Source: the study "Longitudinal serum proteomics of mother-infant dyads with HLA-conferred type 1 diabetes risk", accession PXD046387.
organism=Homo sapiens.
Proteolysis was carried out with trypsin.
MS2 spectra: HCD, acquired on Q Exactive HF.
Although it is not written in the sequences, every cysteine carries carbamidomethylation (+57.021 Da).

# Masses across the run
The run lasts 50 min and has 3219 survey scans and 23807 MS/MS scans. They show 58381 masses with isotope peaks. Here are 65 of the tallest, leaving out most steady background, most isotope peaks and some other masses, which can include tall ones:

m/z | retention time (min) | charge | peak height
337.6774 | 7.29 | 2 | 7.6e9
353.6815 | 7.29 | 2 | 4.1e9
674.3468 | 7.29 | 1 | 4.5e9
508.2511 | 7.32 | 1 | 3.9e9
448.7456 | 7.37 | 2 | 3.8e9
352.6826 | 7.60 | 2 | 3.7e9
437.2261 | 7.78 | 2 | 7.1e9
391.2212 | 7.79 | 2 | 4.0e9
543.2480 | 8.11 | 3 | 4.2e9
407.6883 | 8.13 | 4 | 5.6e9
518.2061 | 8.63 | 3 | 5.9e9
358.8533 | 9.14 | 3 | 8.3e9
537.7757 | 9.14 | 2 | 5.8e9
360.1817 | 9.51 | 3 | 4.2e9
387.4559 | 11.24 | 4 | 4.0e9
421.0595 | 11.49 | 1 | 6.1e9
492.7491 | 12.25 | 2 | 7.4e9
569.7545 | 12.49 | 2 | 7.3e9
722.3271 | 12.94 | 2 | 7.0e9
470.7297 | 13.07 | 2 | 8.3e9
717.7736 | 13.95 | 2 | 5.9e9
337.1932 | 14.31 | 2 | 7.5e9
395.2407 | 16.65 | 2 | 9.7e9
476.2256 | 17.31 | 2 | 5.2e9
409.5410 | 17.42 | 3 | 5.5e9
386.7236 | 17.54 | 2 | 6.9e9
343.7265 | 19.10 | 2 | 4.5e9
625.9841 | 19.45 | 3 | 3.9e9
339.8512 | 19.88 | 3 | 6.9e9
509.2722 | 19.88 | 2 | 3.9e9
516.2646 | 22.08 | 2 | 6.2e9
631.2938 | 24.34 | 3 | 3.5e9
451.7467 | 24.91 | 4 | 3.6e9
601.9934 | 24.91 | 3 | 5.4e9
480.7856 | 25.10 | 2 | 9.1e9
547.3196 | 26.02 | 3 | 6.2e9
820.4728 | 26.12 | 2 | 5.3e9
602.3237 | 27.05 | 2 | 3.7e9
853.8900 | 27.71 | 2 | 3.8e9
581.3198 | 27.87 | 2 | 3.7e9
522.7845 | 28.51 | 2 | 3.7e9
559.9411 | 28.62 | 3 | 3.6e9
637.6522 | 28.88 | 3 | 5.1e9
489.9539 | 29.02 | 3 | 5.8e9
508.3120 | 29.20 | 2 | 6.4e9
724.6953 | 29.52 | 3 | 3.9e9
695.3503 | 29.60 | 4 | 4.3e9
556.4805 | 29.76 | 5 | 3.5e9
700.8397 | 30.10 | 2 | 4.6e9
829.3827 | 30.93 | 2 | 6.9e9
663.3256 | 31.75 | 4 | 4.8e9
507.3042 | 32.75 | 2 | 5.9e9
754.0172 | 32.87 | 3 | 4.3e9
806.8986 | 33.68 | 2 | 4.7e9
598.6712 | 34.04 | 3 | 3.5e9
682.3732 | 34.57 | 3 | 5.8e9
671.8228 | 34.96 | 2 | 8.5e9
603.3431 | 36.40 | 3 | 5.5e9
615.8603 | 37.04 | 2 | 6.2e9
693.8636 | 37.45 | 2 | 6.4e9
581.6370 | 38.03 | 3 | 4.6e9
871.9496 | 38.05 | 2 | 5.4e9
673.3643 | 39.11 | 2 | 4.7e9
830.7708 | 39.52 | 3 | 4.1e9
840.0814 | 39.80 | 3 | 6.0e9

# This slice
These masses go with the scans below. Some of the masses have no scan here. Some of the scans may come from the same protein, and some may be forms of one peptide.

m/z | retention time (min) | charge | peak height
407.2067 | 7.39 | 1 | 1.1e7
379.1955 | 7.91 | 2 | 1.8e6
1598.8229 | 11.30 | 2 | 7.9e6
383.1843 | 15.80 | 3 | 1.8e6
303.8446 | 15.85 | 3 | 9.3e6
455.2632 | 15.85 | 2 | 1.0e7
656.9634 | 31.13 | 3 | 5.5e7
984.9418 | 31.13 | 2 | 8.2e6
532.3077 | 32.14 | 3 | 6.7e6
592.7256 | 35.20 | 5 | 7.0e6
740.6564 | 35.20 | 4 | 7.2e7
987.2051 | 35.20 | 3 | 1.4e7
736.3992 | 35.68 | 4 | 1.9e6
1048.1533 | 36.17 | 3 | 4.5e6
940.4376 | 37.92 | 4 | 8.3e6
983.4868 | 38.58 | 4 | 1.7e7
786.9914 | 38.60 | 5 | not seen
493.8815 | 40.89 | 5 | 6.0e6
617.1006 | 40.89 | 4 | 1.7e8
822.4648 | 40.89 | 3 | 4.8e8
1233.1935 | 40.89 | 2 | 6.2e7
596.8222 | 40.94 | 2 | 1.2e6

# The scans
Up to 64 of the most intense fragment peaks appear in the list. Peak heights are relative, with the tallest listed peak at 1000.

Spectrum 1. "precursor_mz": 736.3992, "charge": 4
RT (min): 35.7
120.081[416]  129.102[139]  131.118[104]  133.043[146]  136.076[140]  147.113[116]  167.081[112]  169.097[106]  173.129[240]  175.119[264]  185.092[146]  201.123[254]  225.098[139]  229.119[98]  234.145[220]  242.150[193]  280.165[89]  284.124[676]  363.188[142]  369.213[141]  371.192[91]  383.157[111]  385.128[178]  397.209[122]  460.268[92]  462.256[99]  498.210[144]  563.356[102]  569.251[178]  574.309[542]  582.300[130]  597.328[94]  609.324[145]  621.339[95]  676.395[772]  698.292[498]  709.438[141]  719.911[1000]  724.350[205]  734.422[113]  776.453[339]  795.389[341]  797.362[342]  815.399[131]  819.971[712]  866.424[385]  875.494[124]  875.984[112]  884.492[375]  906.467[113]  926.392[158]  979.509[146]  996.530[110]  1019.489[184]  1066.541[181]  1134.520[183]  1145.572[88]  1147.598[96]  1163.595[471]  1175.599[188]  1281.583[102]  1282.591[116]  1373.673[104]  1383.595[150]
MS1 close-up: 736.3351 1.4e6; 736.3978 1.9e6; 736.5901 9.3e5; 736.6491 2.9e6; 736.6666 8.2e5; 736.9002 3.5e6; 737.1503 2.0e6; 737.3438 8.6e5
Peak labels:
immonium F: 120.081
y1: 175.119
b2: 242.150
b3: 371.192
y9²⁺: 563.356
b5: 621.339
y11²⁺: 676.395
y6: 709.438
y12²⁺: 719.911
b6: 734.422
y13²⁺: 776.453
y14²⁺: 819.971
y15-H2O²⁺: 875.494
y15-NH3²⁺: 875.984
y15²⁺: 884.492
b11: 1175.599
b13-H2O: 1373.673
ID: LQELHLSSN[-17.0265]GLESLSPEFLRPVPQLR [0.35]; or anything else [0.65]
From: Leucine-rich alpha-2-glycoprotein (LRG1, P02750), if the peptide is right

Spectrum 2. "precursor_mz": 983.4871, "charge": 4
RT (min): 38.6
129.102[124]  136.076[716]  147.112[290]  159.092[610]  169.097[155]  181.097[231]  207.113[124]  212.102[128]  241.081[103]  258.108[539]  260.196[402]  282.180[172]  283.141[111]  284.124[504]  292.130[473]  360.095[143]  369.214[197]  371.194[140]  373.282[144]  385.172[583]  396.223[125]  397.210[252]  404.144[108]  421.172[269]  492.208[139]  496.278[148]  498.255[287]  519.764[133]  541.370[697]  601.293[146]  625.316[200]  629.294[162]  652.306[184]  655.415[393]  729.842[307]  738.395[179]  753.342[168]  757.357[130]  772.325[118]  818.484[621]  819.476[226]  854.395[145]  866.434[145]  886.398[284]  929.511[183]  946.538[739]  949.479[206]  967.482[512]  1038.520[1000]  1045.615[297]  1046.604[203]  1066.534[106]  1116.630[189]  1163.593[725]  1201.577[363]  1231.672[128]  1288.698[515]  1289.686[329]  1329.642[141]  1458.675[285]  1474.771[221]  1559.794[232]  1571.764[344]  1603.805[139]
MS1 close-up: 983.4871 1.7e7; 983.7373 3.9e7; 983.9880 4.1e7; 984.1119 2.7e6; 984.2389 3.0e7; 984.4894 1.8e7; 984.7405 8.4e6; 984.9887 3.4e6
Peak labels:
y1-H2O: 129.102
immonium Y: 136.076
y1: 147.112
immonium W: 159.092
PA internal: 169.097
NP internal: 212.102
QE internal: 258.108
y2: 260.196
PAI internal: 282.180
NPA internal: 283.141
YQ internal: 292.130
QEL internal: 371.194
y3: 373.282
PTAD internal: 385.172
NPAI internal: 396.223
YQE internal: 421.172
AYQE internal: 492.208
PTADL internal: 498.255
b11²⁺: 519.764
y5: 541.370
b12²⁺: 601.293
PTADLM internal: 629.294
b7: 652.306
y6: 655.415
b14²⁺: 729.842
b8: 753.342
y7: 818.484
b9: 854.395
y15²⁺: 866.434
y8-NH3: 929.511
y8: 946.538
b10-H2O: 949.479
b10: 967.482
b11: 1038.520
y9: 1045.615
y10: 1116.630
b12: 1201.577
y11: 1231.672
y12: 1288.698
b13: 1329.642
b14: 1458.675
y13: 1474.771
b15: 1571.764
y14: 1603.805
ID: GGASEHITTLAYQELPTADLMQEWGDAVQYNPAIIK [0.99]
From: Complement component C8 beta chain (C8B, P07358)

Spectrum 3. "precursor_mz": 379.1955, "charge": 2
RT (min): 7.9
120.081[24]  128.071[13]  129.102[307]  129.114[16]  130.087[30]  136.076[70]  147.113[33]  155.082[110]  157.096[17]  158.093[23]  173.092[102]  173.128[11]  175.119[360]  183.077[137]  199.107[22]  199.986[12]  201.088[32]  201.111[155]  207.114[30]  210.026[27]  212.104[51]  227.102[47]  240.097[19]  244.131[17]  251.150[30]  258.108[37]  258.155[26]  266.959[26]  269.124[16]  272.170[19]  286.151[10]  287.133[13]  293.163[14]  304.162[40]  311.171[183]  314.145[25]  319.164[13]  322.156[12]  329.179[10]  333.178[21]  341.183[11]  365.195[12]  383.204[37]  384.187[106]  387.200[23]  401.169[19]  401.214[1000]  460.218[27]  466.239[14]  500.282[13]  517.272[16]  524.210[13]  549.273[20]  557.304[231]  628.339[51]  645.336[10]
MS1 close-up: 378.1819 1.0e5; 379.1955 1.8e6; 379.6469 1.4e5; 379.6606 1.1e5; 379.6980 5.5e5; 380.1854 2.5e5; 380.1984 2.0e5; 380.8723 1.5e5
Peak labels:
GV-CO internal: 129.102
immonium R: 129.114
GV internal: 157.096
y1-NH3: 158.093
a2: 173.092
y1: 175.119
b2-H2O: 183.077
EP-CO internal: 199.107
b2: 201.088
EP internal: 227.102
b3-H2O: 240.097
b3: 258.108
y2: 272.170
y3-H2O: 383.204
y3-NH3: 384.187
y3: 401.214
y4: 500.282
y5: 557.304
ID: AEGVEPR [0.70]; or EAGVEPR [0.25]
From: Kelch domain-containing protein 7A (KLHDC7A, Q5VTJ3), if the peptide is right

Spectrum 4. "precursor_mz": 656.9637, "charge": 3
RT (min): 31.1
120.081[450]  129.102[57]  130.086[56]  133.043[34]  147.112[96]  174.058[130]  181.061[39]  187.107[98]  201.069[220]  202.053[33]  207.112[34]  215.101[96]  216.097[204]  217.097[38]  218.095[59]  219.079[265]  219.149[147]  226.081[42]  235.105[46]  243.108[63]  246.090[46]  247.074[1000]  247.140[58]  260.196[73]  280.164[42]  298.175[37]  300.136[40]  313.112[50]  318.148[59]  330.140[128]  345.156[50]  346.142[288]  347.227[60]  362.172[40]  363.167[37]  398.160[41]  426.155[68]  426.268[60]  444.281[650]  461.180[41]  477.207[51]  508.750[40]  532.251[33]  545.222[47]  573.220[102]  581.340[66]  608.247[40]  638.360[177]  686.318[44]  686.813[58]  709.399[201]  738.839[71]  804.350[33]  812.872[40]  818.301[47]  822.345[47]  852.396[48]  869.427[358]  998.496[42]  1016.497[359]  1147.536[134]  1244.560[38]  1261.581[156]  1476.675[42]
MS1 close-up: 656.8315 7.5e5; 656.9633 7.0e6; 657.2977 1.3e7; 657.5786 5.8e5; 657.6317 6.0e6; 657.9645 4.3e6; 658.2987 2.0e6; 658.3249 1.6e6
Peak labels:
immonium F: 120.081
y1-H2O: 129.102
y1-NH3: 130.086
immonium C(cam): 133.043
y1: 147.112
DV-CO internal: 187.107
DV internal: 215.101
SQ internal: 216.097
NM-CO internal: 218.095
a2: 219.079
QN internal: 243.108
NM internal: 246.090
b2: 247.074
y2: 260.196
PSL-H2O internal: 280.164
PSL internal: 298.175
a3: 318.148
SQN internal: 330.140
FSQ-H2O internal: 345.156
b3: 346.142
y3: 347.227
DVF internal: 362.172
FSQ internal: 363.167
CAGH internal: 426.155
y4-H2O: 426.268
y4: 444.281
SQNM internal: 461.180
FSQN internal: 477.207
y9²⁺: 508.750
y5: 581.340
y6: 638.360
y12-H2O²⁺: 686.318
y12-NH3²⁺: 686.813
y7: 709.399
y13²⁺: 738.839
b7: 822.345
y8-NH3: 852.396
y8: 869.427
y9: 1016.497
y10: 1147.536
y11-NH3: 1244.560
y11: 1261.581
y13: 1476.675
ID: MDVFSQNMFCAGHPSLK [0.99]
From: Complement C1r subcomponent (C1R, P00736)

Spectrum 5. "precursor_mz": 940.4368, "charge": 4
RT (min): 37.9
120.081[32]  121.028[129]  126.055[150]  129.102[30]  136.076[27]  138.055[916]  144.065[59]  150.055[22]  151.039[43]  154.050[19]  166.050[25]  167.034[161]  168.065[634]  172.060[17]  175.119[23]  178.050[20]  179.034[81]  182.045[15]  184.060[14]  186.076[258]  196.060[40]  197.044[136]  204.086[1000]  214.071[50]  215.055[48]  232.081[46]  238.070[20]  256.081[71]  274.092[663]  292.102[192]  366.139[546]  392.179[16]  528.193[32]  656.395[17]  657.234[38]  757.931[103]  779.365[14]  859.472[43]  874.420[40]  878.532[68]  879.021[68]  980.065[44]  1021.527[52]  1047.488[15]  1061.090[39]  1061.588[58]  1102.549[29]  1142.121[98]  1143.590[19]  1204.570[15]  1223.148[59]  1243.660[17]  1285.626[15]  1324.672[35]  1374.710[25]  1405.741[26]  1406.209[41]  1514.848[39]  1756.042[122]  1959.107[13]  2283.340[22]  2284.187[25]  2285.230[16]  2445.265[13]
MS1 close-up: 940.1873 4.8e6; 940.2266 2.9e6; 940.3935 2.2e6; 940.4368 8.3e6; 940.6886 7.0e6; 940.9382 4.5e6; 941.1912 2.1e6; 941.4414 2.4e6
Peak labels: no ion series assigned
ID: no reliable match

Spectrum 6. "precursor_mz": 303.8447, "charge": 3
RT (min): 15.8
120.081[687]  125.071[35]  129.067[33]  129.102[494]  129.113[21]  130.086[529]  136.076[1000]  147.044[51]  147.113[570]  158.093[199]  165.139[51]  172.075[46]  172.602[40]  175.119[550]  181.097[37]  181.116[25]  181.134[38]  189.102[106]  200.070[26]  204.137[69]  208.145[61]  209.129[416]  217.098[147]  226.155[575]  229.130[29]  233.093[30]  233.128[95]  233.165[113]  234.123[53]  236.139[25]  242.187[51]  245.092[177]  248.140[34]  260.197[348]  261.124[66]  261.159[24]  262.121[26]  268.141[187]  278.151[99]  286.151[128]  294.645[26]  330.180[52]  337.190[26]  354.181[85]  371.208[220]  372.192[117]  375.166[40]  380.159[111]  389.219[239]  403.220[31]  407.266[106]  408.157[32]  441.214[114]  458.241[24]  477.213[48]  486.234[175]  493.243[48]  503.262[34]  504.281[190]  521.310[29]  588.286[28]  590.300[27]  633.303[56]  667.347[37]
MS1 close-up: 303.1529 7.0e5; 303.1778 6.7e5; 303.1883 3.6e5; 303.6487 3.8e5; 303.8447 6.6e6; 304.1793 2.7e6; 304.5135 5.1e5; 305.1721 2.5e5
Peak labels:
immonium F: 120.081
y1-H2O: 129.102
y1-NH3: 130.086
immonium Y: 136.076
y1: 147.113
y3²⁺: 204.137
b2-H2O: 208.145
b2-NH3: 209.129
b2: 226.155
PY-CO internal: 233.128
NF-CO internal: 234.123
y2-H2O: 242.187
y2: 260.197
PY internal: 261.124
y4²⁺: 261.159
NF internal: 262.121
b3-H2O: 371.208
b3-NH3: 372.192
PYN internal: 375.166
b3: 389.219
y3: 407.266
b4-NH3: 486.234
b4: 503.262
y4-NH3: 504.281
y4: 521.310
b5-NH3: 633.303
y5-NH3: 667.347
ID: KPYNFLK [0.98]
From: Complement component C8 alpha chain (C8A, P07357)

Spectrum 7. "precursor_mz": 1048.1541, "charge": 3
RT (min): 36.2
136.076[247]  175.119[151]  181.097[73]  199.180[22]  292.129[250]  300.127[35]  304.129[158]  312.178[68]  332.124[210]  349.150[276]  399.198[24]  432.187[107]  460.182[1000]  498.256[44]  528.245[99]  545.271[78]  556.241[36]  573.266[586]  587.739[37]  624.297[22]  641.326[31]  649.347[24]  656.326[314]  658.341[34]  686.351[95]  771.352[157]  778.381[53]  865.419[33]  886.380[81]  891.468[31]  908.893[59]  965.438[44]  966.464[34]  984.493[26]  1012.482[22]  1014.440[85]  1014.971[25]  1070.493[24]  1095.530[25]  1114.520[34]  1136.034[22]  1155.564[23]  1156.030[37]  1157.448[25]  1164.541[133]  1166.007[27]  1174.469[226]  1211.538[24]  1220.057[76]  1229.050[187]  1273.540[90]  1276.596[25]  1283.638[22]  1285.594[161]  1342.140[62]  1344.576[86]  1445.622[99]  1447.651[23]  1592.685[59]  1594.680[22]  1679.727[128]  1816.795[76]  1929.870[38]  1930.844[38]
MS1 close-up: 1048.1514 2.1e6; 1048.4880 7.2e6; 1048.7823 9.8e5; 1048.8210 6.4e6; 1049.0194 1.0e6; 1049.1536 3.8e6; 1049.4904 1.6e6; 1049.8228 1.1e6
Peak labels:
immonium Y: 136.076
y1: 175.119
YQ internal: 292.129
a3: 304.129
y2: 312.178
b3: 332.124
GYQ internal: 349.150
GNQV internal: 399.198
a4: 432.187
b4: 460.182
y3: 498.256
a5: 545.271
b5-NH3: 556.241
b5: 573.266
y9²⁺: 587.739
y5: 656.326
b6: 686.351
y6: 771.352
y7: 886.380
y15²⁺: 908.893
y16²⁺: 965.438
y8: 1014.440
y17²⁺: 1014.971
y18-NH3²⁺: 1070.493
b10: 1114.520
y9-NH3: 1157.448
y20²⁺: 1164.541
y9: 1174.469
y21-H2O²⁺: 1220.057
y21²⁺: 1229.050
y10: 1273.540
y22-H2O²⁺: 1276.596
y22²⁺: 1285.594
y23²⁺: 1342.140
y11: 1344.576
y12: 1445.622
y13: 1592.685
y14: 1679.727
y15: 1816.795
y16: 1929.870
ID: [-17.0265]-QGYQLIEGNQVLHSFTAVCQDDGTWHR [0.99]
From: Complement C1r subcomponent (C1R, P00736)

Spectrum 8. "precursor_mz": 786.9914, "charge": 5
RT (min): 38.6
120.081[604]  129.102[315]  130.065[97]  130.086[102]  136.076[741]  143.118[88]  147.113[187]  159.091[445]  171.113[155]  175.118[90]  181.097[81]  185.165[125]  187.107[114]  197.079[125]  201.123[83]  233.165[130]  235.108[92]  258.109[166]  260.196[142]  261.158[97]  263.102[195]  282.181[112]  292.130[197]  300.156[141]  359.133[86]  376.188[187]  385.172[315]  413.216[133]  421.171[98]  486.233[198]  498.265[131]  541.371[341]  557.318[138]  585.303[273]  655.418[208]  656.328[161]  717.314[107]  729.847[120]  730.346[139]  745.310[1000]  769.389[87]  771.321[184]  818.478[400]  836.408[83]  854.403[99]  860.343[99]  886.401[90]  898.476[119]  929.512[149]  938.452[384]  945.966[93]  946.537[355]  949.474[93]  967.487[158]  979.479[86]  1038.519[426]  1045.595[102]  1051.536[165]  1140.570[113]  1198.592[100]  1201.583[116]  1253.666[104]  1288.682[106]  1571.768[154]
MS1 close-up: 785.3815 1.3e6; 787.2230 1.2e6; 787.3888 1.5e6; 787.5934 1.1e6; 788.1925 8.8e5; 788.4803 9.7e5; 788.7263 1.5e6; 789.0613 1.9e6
Same neutral mass as scan 2, in a different charge state and at about the same time. Shared peaks include that scan's y1, y2, y5, y6, y7, y8, y9 and y12.
Peak labels:
y1-H2O: 129.102
y1-NH3: 130.086
immonium Y: 136.076
y1: 147.113
immonium W: 159.091
y2: 260.196
PAI internal: 282.181
ADL internal: 300.156
WGD internal: 359.133
PTAD internal: 385.172
YQE internal: 421.171
y5: 541.371
y6: 655.418
b13-H2O²⁺: 656.328
b14²⁺: 729.847
b14²⁺ isotope: 730.346
y7: 818.478
b9: 854.403
y8-NH3: 929.512
y8: 946.537
b10-H2O: 949.474
b10: 967.487
b11: 1038.519
y9: 1045.595
b12: 1201.583
y12: 1288.682
b15: 1571.768
ID: GGASEHITTLAYQELPTADLMQEWGDAVQYNPAIIK [0.90]
From: Complement component C8 beta chain (C8B, P07358)

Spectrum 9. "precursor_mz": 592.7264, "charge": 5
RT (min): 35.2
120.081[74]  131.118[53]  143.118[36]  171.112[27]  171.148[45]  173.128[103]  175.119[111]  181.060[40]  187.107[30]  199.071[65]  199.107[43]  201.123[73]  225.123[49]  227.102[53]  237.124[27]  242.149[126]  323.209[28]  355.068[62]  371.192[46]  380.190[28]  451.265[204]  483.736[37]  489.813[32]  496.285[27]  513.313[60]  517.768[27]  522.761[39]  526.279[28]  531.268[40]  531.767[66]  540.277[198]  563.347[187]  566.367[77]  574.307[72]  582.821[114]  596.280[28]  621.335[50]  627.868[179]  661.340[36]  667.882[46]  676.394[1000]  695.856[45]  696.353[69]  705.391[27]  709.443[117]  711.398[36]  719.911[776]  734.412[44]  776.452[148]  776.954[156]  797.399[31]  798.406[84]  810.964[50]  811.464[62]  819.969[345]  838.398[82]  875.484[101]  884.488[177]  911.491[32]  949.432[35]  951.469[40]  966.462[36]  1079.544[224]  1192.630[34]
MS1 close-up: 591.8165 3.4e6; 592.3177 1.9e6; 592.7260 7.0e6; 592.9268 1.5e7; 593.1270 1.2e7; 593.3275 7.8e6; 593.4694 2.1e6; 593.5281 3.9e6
Peak labels:
immonium F: 120.081
GL-CO internal: 143.118
GL internal: 171.112
LS-CO internal: 173.128
y1: 175.119
PE-CO internal: 199.107
LS internal: 201.123
b2-NH3: 225.123
PE internal: 227.102
b2: 242.149
b3: 371.192
ELH internal: 380.190
y11³⁺: 451.265
y8²⁺: 489.813
y4-NH3: 496.285
y4: 513.313
b10-H2O²⁺: 531.268
b10-NH3²⁺: 531.767
b10²⁺: 540.277
y9²⁺: 563.347
b5: 621.335
y10²⁺: 627.868
b12²⁺: 661.340
y11-NH3²⁺: 667.882
y11²⁺: 676.394
b13-H2O²⁺: 695.856
b13-H2O²⁺ isotope: 696.353
y12-NH3²⁺: 711.398
y12²⁺: 719.911
b6: 734.412
y13²⁺: 776.452
y13²⁺ isotope: 776.954
y14-H2O²⁺: 810.964
y14-H2O²⁺ isotope: 811.464
y14²⁺: 819.969
y15-H2O²⁺: 875.484
y15²⁺: 884.488
b10: 1079.544
b11: 1192.630
ID: LQELHLSSNGLESLSPEFLRPVPQLR [0.99]
From: Leucine-rich alpha-2-glycoprotein (LRG1, P02750)

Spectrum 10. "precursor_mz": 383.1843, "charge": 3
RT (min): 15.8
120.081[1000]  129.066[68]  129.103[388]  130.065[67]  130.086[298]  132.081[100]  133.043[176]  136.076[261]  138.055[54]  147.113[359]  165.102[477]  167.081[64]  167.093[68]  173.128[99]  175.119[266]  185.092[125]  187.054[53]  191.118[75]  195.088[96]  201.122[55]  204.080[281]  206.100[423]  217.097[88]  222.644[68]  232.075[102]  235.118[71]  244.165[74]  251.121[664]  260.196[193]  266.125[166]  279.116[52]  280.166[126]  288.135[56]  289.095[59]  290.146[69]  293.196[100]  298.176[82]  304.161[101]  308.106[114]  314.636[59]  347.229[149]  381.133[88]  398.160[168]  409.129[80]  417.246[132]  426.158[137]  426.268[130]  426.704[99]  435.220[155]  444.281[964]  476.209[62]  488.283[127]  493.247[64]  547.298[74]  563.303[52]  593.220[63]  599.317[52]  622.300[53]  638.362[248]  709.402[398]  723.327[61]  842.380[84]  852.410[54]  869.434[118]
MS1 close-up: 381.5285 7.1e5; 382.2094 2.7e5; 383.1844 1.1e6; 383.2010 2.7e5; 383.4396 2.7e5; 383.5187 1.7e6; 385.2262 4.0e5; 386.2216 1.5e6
Relative to scan 4, this peptide measures about 821.34 Da lighter. Recurring here: scan 4's y1, y2, y3, y4, y6, y7 and y8.
Peak labels:
immonium F: 120.081
AG internal: 129.066
y1-H2O: 129.103
y1-NH3: 130.086
immonium C(cam): 133.043
y1: 147.113
PS-H2O internal: 167.081
GH-CO internal: 167.093
SL-CO internal: 173.128
PS internal: 185.092
GH internal: 195.088
SL internal: 201.122
CA-CO internal: 204.080
y4²⁺: 222.644
CA internal: 232.075
HP internal: 235.118
a2: 251.121
y2: 260.196
AGH internal: 266.125
b2: 279.116
PSL-H2O internal: 280.166
CAG internal: 289.095
PSL internal: 298.176
FC internal: 308.106
y3: 347.229
CAGH internal: 426.158
y4-H2O: 426.268
y8-NH3²⁺: 426.704
y8²⁺: 435.220
y4: 444.281
y6: 638.362
y7: 709.402
y8-NH3: 852.410
y8: 869.434
ID: MFCAGHPSLK [0.99]
From: Complement C1r subcomponent (C1R, P00736)

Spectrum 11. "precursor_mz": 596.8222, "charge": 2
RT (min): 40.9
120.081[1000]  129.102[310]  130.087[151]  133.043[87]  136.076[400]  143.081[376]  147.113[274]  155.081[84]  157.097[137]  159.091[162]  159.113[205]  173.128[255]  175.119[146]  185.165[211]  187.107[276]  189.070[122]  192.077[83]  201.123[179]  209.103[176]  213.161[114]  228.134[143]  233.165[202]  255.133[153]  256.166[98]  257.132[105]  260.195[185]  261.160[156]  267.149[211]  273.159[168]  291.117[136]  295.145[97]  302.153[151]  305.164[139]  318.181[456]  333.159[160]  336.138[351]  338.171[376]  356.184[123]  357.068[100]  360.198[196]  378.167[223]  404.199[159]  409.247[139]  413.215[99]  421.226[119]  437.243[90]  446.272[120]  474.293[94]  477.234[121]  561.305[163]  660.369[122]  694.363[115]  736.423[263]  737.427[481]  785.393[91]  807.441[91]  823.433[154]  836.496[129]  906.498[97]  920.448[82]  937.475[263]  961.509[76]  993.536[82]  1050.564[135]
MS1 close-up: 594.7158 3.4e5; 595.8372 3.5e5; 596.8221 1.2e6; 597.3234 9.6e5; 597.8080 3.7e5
Peak labels:
y1-H2O: 129.102
y1-NH3: 130.087
immonium Y: 136.076
b1: 143.081
y1: 147.113
immonium W: 159.091
b2: 256.166
y2: 260.195
YVD internal: 378.167
y3: 446.272
y4: 561.305
y5: 660.369
y6: 823.433
y7-NH3: 920.448
y7: 937.475
y8: 1050.564
ID: [+43.0058]-VLNYVDWIK [0.90]
From: Complement C1r subcomponent (C1R, P00736)

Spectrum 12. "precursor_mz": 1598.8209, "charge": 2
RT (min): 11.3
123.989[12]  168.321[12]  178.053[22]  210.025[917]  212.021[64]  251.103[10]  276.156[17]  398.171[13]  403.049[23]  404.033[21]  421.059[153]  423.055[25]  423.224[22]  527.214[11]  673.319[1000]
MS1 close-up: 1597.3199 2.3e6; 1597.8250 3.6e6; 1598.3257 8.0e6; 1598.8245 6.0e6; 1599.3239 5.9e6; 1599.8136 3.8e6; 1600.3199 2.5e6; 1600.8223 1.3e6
Peak labels: no ion series assigned
ID: no reliable match

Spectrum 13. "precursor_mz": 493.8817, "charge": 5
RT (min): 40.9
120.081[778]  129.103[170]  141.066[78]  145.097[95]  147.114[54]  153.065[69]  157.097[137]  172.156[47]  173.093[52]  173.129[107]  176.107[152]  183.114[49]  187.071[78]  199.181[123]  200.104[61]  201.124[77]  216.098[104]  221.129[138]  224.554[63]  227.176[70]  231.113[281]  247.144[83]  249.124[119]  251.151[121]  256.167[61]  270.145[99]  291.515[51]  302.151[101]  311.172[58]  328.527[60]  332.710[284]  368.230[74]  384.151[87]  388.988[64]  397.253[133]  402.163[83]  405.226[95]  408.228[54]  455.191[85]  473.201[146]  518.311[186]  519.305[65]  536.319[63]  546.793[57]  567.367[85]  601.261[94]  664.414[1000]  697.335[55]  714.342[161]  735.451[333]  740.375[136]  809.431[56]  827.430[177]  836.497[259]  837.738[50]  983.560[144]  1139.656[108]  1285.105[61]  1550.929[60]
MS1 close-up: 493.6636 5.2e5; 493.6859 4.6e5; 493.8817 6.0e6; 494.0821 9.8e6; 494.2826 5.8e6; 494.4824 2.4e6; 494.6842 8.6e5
Peak labels:
immonium F: 120.081
y1-H2O: 129.103
TA-CO internal: 145.097
y1: 147.114
VG internal: 157.097
TA internal: 173.093
LS-CO internal: 173.129
LS-H2O internal: 183.114
b2: 187.071
LL-CO internal: 199.181
QA internal: 200.104
LS internal: 201.124
SQ internal: 216.098
FT-CO internal: 221.129
LL internal: 227.176
FT-H2O internal: 231.113
VF internal: 247.144
FT internal: 249.124
LH internal: 251.151
VVG internal: 256.167
TAP internal: 270.145
y9³⁺: 328.527
y6²⁺: 332.710
y7²⁺: 368.230
b4-H2O: 384.151
y3: 397.253
b4: 402.163
PGLH internal: 405.226
b5-H2O: 455.191
b5: 473.201
PGLHL internal: 518.311
y5: 567.367
b6: 601.261
y6: 664.414
b7: 714.342
y7: 735.451
b8: 827.430
y8: 836.497
y9: 983.560
y11: 1139.656
ID: ADSQAQLLLSTVVGVFTAPGLHLK [0.99]
From: Angiotensinogen (AGT, P01019)

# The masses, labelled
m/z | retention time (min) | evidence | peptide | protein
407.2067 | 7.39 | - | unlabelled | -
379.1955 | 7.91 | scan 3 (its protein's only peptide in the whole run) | AEGVEPR (uncertain) | KLHDC7A, if the peptide is right (rests on one peptide)
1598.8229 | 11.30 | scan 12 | unlabelled | -
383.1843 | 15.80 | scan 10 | MFCAGHPSLK | C1R
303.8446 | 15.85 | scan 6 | KPYNFLK | C8A
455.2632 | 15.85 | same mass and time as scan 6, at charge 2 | KPYNFLK | C8A
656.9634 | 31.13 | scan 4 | MDVFSQNMFCAGHPSLK | C1R
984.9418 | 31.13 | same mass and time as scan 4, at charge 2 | MDVFSQNMFCAGHPSLK | C1R
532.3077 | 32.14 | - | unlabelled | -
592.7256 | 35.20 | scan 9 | LQELHLSSNGLESLSPEFLRPVPQLR | LRG1
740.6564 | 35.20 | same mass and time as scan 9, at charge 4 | LQELHLSSNGLESLSPEFLRPVPQLR | LRG1
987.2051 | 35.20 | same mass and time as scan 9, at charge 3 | LQELHLSSNGLESLSPEFLRPVPQLR | LRG1
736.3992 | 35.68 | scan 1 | LQELHLSSN[-17.0265]GLESLSPEFLRPVPQLR (only a guess) | LRG1, if the peptide is right
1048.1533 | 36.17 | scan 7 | [-17.0265]-QGYQLIEGNQVLHSFTAVCQDDGTWHR | C1R
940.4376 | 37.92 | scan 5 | unlabelled | -
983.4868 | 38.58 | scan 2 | GGASEHITTLAYQELPTADLMQEWGDAVQYNPAIIK | C8B
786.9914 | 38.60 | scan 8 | GGASEHITTLAYQELPTADLMQEWGDAVQYNPAIIK | C8B
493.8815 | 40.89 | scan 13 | ADSQAQLLLSTVVGVFTAPGLHLK | AGT
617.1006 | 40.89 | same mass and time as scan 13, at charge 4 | ADSQAQLLLSTVVGVFTAPGLHLK | AGT
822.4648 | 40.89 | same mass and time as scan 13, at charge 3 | ADSQAQLLLSTVVGVFTAPGLHLK | AGT
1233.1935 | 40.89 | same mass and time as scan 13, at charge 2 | ADSQAQLLLSTVVGVFTAPGLHLK | AGT
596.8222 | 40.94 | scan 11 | [+43.0058]-VLNYVDWIK | C1R

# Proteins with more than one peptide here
- Scans 4, 7, 10 and 11: 4 peptides of Complement C1r subcomponent (C1R, P00736). These scans cover residues 340-366, 630-646 and 690-698 of its 705 residues.